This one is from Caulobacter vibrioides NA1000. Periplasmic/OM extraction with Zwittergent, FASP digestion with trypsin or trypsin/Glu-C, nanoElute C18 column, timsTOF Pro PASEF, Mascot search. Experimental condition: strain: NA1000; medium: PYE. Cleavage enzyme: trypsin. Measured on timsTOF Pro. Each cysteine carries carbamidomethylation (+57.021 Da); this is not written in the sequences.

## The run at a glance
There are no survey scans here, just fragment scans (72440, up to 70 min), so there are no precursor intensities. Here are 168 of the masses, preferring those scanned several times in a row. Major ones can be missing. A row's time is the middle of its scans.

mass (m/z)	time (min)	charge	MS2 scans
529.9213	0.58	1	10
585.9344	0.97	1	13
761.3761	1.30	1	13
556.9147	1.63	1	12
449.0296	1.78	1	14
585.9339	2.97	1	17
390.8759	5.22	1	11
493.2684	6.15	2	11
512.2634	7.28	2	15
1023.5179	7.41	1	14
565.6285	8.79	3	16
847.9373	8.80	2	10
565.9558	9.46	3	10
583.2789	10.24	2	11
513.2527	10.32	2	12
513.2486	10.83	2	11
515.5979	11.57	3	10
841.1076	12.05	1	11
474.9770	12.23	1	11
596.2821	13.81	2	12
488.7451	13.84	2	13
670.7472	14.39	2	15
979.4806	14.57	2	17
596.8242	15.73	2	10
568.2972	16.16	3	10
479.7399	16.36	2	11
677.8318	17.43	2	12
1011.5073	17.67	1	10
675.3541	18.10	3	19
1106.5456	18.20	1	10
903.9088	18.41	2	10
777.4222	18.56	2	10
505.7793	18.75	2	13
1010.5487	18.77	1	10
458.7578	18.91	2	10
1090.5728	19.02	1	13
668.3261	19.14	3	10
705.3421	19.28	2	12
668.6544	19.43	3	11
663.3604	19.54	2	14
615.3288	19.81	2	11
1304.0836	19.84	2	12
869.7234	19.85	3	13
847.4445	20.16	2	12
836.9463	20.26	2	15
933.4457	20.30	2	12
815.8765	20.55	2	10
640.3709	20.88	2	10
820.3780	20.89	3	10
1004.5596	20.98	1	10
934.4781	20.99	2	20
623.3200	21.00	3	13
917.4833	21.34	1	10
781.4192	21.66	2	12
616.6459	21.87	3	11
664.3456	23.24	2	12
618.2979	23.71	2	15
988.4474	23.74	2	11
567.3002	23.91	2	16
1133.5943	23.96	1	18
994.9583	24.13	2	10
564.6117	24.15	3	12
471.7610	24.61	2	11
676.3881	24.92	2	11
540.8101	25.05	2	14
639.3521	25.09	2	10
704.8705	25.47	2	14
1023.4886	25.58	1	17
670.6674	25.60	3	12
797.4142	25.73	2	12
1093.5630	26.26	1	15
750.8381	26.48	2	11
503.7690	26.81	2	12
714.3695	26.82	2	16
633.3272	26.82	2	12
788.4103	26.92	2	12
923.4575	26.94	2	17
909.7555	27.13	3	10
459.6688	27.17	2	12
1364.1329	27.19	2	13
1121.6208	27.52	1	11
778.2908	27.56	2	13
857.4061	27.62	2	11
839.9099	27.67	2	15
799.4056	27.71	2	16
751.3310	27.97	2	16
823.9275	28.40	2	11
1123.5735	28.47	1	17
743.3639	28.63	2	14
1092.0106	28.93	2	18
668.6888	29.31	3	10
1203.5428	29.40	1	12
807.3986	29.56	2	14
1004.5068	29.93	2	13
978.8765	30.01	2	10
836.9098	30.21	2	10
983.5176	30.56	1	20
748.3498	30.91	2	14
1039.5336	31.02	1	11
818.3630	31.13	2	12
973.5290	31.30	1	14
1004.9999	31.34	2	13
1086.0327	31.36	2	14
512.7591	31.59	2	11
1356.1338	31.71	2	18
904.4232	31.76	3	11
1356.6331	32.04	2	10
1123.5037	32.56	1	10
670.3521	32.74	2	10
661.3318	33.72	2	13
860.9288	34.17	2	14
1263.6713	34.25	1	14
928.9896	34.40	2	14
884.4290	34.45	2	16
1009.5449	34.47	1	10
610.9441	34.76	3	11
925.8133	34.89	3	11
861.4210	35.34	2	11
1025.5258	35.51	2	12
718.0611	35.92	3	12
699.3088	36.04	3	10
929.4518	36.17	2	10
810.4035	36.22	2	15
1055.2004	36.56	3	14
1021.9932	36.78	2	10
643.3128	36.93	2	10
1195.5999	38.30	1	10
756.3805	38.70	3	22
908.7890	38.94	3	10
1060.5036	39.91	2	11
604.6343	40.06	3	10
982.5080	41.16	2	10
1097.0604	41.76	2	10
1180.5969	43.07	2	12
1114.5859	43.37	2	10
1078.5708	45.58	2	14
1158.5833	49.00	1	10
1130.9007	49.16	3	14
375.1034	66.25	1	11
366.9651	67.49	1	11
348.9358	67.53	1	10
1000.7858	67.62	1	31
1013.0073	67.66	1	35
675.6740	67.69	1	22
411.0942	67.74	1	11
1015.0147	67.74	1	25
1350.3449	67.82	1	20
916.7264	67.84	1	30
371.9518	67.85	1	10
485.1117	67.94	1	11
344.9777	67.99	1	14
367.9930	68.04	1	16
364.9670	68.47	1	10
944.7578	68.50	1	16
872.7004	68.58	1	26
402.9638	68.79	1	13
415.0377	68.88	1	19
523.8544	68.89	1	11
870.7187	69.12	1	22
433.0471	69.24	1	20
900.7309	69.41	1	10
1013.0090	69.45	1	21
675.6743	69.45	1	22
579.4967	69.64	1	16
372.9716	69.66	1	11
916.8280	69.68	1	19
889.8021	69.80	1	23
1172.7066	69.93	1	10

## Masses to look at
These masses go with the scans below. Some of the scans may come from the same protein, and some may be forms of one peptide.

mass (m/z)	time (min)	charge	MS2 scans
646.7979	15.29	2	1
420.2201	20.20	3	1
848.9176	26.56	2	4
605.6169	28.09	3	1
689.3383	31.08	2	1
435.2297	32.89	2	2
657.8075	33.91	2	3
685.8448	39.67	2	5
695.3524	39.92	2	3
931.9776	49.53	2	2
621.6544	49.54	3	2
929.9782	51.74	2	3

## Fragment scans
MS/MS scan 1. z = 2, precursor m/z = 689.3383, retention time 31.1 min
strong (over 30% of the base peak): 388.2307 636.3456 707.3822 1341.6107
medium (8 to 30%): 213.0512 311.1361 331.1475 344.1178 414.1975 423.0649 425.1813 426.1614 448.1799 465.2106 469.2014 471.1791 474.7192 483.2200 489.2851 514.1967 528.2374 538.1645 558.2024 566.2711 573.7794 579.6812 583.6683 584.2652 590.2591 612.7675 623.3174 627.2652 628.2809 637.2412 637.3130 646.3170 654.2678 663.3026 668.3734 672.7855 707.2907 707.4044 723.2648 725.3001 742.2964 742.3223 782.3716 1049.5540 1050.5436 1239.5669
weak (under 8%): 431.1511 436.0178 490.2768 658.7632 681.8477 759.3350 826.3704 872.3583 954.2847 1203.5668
Putative peptide: DVNDNLAFTGGVR [high]
Fragment matches: 311.1361 (b3-18), 344.1178 (int. NDN), 388.2307 (y4), 414.1975 (int. DNLA), 426.1614 (b4-18), 489.2851 (y5), 573.7794 (y11-17(2+)), 623.3174 (y12-17(2+)), 636.3456 (y6), 654.2678 (b6-17), 707.3822 (y7), 725.3001 (b7-17), 1049.5540 (y10), 1203.5668 (b12)

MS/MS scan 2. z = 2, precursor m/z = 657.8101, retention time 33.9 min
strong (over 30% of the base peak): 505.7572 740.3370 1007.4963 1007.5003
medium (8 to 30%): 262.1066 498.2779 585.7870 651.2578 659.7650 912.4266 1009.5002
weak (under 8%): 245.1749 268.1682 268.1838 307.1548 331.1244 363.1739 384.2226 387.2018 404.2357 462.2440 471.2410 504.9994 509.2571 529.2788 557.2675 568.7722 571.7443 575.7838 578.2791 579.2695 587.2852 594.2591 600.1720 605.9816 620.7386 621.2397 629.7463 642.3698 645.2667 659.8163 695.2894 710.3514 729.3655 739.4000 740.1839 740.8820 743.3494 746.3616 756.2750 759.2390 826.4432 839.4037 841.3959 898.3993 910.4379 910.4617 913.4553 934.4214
Putative peptide: SGYPAVYDVMGR [high]
Fragment matches: 363.1739 (y3), 462.2440 (y4), 557.2675 (b6-18), 585.7870 (y10(2+)), 740.3370 (y6), 839.4037 (y7), 910.4379 (y8), 934.4214 (b9-18), 1007.4963 (y9)

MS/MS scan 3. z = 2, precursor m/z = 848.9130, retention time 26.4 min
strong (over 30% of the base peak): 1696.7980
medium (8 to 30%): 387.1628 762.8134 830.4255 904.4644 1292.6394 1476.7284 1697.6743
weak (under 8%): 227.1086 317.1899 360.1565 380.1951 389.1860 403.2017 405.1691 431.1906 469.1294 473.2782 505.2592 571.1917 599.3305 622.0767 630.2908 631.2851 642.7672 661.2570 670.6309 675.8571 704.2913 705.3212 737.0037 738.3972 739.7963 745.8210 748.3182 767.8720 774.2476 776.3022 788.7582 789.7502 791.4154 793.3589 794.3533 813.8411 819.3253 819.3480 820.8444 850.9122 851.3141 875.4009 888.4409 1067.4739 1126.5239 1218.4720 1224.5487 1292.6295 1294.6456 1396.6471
Putative peptide: YGPSPGAYGPNYVAAGR [fairly high]
Fragment matches: 387.1628 (b4-18), 389.1860 (int. PGAY), 405.1691 (b4), 473.2782 (y5), 630.2908 (b7), 793.3589 (b8), 830.4255 (y8-17), 904.4644 (y9), 1224.5487 (b12), 1292.6394 (y13), 1476.7284 (y15)

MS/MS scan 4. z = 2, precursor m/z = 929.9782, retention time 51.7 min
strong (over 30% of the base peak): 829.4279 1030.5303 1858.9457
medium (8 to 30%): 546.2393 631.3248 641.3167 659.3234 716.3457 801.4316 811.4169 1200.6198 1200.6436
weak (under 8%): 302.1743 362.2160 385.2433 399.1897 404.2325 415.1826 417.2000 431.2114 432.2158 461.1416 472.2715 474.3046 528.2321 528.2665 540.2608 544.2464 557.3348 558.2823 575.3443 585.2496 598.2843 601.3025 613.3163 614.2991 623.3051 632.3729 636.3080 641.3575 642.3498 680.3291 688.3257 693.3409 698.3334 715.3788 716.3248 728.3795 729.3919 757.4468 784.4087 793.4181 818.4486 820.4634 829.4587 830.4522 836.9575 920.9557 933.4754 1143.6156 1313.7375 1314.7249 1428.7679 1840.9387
Putative peptide: TSLEDLGLPDWGTLSVR [high]
Fragment matches: 302.1743 (b3), 415.1826 (int. EDLG), 431.2114 (b4), 474.3046 (y4), 528.2321 (b5-18), 546.2393 (b5), 557.3348 (y5-18), 575.3443 (y5), 631.3248 (a6), 632.3729 (y6), 641.3167 (b6-18), 659.3234 (b6), 698.3334 (b7-18), 716.3457 (b7), 801.4316 (y7-17), 811.4169 (b8-18), 818.4486 (y7), 829.4279 (b8), 933.4754 (y8), 1030.5303 (y9), 1143.6156 (y10), 1200.6436 (y11), 1313.7375 (y12), 1428.7679 (y13), 1858.9457 (prec)

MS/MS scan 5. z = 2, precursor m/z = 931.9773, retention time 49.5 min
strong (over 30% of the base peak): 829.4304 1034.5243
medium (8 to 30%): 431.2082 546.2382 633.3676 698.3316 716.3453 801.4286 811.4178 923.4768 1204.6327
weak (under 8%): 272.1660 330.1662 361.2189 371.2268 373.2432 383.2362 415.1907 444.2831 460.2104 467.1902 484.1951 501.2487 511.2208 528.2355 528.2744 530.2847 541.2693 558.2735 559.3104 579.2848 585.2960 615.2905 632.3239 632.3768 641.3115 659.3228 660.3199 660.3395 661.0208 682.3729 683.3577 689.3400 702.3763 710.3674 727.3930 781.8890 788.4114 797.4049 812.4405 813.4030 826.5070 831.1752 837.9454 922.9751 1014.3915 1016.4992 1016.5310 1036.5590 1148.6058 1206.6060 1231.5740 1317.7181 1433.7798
Relative to scan 4, this peptide measures about 4.00 Da heavier. The peaks in common include that scan's b4, b5, b6, b7, b8 and y6. Moved by the same mass: that scan's y9 to 1034.5243, y11 to 1204.6327, y12 to 1317.7181.
Putative peptide: TSLEDLGLPDW(kyn)GTLSVR [medium]
Fragment matches: 330.1662 (int. SLE), 361.2189 (y3), 431.2082 (b4), 528.2355 (b5-18), 546.2382 (b5), 632.3768 (y6), 641.3115 (b6-18), 659.3228 (b6), 698.3316 (b7-18), 716.3453 (b7), 801.4286 (a8), 811.4178 (b8-18), 829.4304 (b8), 837.9454 (y15(2+)), 922.9751 (prec-18(2+)), 923.4768 (prec-17(2+)), 1034.5243 (y9), 1204.6327 (y11), 1231.5740 (b11), 1317.7181 (y12)

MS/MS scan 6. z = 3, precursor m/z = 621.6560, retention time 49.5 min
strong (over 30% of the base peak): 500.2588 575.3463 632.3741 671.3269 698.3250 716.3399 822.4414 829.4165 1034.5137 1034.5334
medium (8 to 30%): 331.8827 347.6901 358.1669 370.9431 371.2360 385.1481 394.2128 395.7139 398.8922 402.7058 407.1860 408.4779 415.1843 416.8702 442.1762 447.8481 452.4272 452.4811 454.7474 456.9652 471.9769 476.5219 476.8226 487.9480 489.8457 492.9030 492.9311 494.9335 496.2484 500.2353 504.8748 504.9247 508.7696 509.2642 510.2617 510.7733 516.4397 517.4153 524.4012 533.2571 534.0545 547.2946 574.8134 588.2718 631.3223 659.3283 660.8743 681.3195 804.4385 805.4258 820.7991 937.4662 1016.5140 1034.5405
Putative peptide: TSLEDLGLPDW(kyn)GTLSVR [low]
Fragment matches: 508.7696 (y9-18(2+)), 575.3463 (y5), 631.3223 (a6), 632.3741 (y6), 659.3283 (b6), 698.3250 (b7-18), 716.3399 (b7), 804.4385 (y7-18), 805.4258 (y7-17), 822.4414 (y7), 829.4165 (b8), 937.4662 (y8), 1016.5140 (y9-18), 1034.5334 (y9)

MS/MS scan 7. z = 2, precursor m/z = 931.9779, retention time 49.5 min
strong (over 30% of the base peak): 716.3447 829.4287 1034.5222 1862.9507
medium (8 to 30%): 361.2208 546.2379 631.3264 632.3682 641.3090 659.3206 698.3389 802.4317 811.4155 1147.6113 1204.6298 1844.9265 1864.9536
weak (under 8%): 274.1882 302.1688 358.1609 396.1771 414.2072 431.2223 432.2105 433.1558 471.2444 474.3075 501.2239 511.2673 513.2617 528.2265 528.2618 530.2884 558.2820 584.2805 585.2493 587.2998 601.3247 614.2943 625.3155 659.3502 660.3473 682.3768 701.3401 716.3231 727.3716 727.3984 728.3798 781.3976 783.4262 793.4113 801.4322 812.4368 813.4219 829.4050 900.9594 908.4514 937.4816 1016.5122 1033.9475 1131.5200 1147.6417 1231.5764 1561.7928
Against scan 4, this peptide measures about 4.00 Da heavier. Recurring here: that scan's b3, b4, b5, b6, b7, b8, y4 and y6. Moved by the same mass: that scan's y8 to 937.4816, y9 to 1034.5222, y10 to 1147.6113, y11 to 1204.6298.
Putative peptide: TSLEDLGLPDW(kyn)GTLSVR [fairly high]
Fragment matches: 274.1882 (y2), 302.1688 (b3), 358.1609 (int. LED), 361.2208 (y3), 431.2223 (b4), 471.2444 (int. LEDL), 474.3075 (y4), 528.2265 (b5-18), 546.2379 (b5), 631.3264 (a6), 632.3682 (y6), 641.3090 (b6-18), 659.3206 (b6), 659.3502 (y12(2+)), 698.3389 (b7-18), 716.3447 (b7), 781.3976 (y14(2+)), 801.4322 (a8), 811.4155 (b8-18), 829.4287 (b8), 937.4816 (y8), 1016.5122 (y9-18), 1034.5222 (y9), 1147.6113 (y10), 1204.6298 (y11), 1231.5764 (b11), 1561.7928 (y14), 1862.9507 (prec)

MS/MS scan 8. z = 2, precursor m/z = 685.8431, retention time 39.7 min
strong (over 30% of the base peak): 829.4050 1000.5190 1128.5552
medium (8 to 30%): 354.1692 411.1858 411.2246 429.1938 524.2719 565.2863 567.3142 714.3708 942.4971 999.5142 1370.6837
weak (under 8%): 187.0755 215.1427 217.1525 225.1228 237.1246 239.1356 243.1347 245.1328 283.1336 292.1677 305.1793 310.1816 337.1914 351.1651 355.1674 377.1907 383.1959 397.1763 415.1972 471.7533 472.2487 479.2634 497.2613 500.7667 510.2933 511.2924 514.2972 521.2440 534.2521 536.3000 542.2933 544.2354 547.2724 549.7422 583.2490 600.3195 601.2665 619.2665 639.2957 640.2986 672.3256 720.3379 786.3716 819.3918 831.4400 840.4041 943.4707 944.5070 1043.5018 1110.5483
Putative peptide: ELEGLDFGVTYK [high]
Fragment matches: 215.1427 (a2), 225.1228 (b2-18), 243.1347 (b2), 292.1677 (y2-18), 310.1816 (y2), 354.1692 (b3-18), 411.1858 (b4-18), 411.2246 (y3), 429.1938 (b4), 471.7533 (y8(2+)), 510.2933 (y4), 524.2719 (b5-18), 567.3142 (y5), 639.2957 (b6-18), 714.3708 (y6), 786.3716 (b7-18), 829.4050 (y7), 942.4971 (y8), 999.5142 (y9), 1043.5018 (b10-18), 1110.5483 (y10-18), 1128.5552 (y10), 1370.6837 (prec)

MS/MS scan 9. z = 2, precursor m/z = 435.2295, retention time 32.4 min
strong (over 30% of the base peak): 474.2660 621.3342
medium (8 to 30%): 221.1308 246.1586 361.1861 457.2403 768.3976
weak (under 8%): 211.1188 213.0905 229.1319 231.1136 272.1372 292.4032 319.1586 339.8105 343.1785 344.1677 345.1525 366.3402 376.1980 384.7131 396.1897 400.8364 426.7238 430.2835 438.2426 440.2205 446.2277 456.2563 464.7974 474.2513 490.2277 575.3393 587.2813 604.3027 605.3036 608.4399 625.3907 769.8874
Putative peptide: TFFLN(deam)AR [high]
Fragment matches: 221.1308 (a2), 229.1319 (y2-17), 231.1136 (b2-18), 246.1586 (y2), 361.1861 (y3), 376.1980 (y6-17(2+)), 384.7131 (y6(2+)), 396.1897 (b3), 426.7238 (prec-17(2+)), 456.2563 (y4-18), 457.2403 (y4-17), 474.2660 (y4), 604.3027 (y5-17), 621.3342 (y5), 768.3976 (y6)

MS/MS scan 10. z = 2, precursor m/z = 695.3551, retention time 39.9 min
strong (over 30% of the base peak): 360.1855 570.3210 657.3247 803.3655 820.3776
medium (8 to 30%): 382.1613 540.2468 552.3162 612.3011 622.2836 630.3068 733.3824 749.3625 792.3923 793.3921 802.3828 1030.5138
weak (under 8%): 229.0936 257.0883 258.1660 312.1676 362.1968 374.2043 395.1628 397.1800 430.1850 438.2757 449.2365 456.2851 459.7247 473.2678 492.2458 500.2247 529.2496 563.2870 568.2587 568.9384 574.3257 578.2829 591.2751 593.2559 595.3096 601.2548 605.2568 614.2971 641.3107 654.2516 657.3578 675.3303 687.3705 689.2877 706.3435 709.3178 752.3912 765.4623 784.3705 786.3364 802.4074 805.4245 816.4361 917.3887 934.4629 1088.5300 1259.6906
Putative peptide: NLTQEAYPILGGN [medium]
Fragment matches: 229.0936 (y3-18), 360.1855 (y4), 374.2043 (int. YPI), 473.2678 (y5), 570.3210 (y6), 733.3824 (y7), 820.3776 (b7), 1030.5138 (b9)

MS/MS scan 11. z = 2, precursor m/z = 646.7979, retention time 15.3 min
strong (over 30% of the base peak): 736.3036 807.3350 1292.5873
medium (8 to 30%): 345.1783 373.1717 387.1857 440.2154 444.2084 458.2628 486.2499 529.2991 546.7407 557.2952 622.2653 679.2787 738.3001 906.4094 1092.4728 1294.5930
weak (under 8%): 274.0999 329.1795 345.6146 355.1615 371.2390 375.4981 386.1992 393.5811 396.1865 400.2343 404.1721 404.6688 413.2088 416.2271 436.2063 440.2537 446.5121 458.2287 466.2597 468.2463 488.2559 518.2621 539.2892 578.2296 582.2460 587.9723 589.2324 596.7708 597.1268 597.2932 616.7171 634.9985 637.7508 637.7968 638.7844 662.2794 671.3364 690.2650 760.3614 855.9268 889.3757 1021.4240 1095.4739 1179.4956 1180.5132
Putative peptide: LSADVAGGGCETR [high]
Fragment matches: 373.1717 (int. SADV), 387.1857 (b4), 404.1721 (y8(2+)), 458.2628 (a5), 468.2463 (b5-18), 486.2499 (b5), 529.2991 (a6), 539.2892 (b6-18), 546.7407 (y11(2+)), 557.2952 (b6), 622.2653 (y5), 637.7968 (prec-18(2+)), 671.3364 (b8), 679.2787 (y6), 736.3036 (y7), 807.3350 (y8), 889.3757 (y9-17), 906.4094 (y9), 1021.4240 (y10), 1092.4728 (y11), 1179.4956 (y12), 1292.5873 (prec)

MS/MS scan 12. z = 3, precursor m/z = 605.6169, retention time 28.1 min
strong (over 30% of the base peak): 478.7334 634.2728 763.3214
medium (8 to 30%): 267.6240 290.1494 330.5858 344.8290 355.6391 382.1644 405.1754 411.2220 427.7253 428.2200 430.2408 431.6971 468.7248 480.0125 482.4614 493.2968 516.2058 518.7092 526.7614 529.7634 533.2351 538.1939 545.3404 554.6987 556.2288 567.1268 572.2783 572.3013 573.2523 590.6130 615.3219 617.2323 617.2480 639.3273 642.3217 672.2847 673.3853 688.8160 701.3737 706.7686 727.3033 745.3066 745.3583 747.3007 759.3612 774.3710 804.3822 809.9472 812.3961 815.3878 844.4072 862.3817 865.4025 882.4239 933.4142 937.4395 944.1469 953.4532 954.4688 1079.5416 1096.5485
Putative peptide: WGYGHAPLAVETQDDR [high]
Fragment matches: 290.1494 (y2), 382.1644 (y6(2+)), 405.1754 (y3), 431.6971 (y7(2+)), 516.2058 (y4-17), 526.7614 (b10(2+)), 533.2351 (y4), 572.2783 (y10(2+)), 617.2480 (y5-17), 634.2728 (y5), 672.2847 (b6), 745.3066 (y6-18), 763.3214 (y6), 862.3817 (y7), 882.4239 (b8), 933.4142 (y8), 953.4532 (b9)

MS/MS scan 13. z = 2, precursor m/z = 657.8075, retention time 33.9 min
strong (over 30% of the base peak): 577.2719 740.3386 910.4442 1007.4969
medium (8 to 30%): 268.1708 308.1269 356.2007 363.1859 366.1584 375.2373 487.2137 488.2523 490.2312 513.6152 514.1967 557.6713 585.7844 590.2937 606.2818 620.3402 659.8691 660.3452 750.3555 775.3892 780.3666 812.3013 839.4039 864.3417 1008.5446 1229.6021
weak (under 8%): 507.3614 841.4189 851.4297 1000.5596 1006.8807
The same precursor as scan 2 and at about the same time. The peaks in common include that scan's y6, y7, y8, y9 and y10(2+).
Putative peptide: SGYPAVYDVMGR [high]
Fragment matches: 308.1269 (b3), 363.1859 (y3), 577.2719 (y5), 585.7844 (y10(2+)), 740.3386 (y6), 839.4039 (y7), 910.4442 (y8), 1007.4969 (y9)

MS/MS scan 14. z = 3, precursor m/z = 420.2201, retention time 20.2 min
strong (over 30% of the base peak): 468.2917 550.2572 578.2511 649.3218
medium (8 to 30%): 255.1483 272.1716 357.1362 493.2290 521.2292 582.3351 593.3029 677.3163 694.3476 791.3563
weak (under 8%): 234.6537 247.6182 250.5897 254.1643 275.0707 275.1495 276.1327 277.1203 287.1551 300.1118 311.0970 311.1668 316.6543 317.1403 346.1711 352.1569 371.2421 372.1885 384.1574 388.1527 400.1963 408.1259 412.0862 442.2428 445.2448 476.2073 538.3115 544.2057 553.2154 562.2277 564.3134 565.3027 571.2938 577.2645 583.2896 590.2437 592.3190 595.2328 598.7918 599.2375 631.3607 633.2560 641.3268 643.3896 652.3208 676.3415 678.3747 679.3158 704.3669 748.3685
Putative peptide: CRGFGVNPVPR [high]
Fragment matches: 234.6537 (y4(2+)), 255.1483 (y2-17), 272.1716 (y2), 300.1118 (b2-17), 317.1403 (b2), 346.1711 (a3), 357.1362 (b3-17), 371.2421 (y3), 468.2917 (y4), 521.2292 (b4), 550.2572 (a5), 565.3027 (y5-17), 578.2511 (b5), 582.3351 (y5), 649.3218 (a6), 677.3163 (b6), 791.3563 (b7)

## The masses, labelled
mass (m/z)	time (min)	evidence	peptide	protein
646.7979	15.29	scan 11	LSADVAGGGCETR	Uncharacterized protein (A0A0H3C442)
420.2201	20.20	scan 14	CRGFGVNPVPR	TonB-dependent receptor (A0A0H3CBS1)
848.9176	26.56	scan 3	YGPSPGAYGPNYVAAGR	Uncharacterized protein (A0A0H3C442)
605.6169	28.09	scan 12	WGYGHAPLAVETQDDR	Uncharacterized protein (A0A0H3C442)
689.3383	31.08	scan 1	DVNDNLAFTGGVR	TonB-dependent receptor (A0A0H3CBS1)
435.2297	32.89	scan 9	TFFLN(deam)AR	TonB-dependent receptor (A0A0H3CBS1)
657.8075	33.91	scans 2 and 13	SGYPAVYDVMGR	TonB-dependent receptor (A0A0H3CBS1)
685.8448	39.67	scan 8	ELEGLDFGVTYK	TonB-dependent receptor (A0A0H3CBS1)
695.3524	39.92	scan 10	NLTQEAYPILGGN (uncertain)	TonB-dependent receptor (A0A0H3CBS1), if the peptide is right
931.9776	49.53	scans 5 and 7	TSLEDLGLPDW(kyn)GTLSVR	TonB-dependent receptor (A0A0H3CBS1)
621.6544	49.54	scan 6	TSLEDLGLPDW(kyn)GTLSVR (only a guess)	TonB-dependent receptor (A0A0H3CBS1), if the peptide is right
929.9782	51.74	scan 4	TSLEDLGLPDWGTLSVR	TonB-dependent receptor (A0A0H3CBS1)

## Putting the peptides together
- Scans 1, 2, 4, 7, 8, 9, 13 and 14: 6 peptides of TonB-dependent receptor (CCNA_02910, A0A0H3CBS1). These scans cover residues 806-834, 864-874, 927-939 and 958-976 of its 979 residues. Scans 5, 6 and 10 may belong here too.
- Scans 3, 11 and 12: 3 peptides of Uncharacterized protein (CCNA_00243, A0A0H3C442). These scans cover residues 36-48, 76-91 and 103-119 of its 132 residues.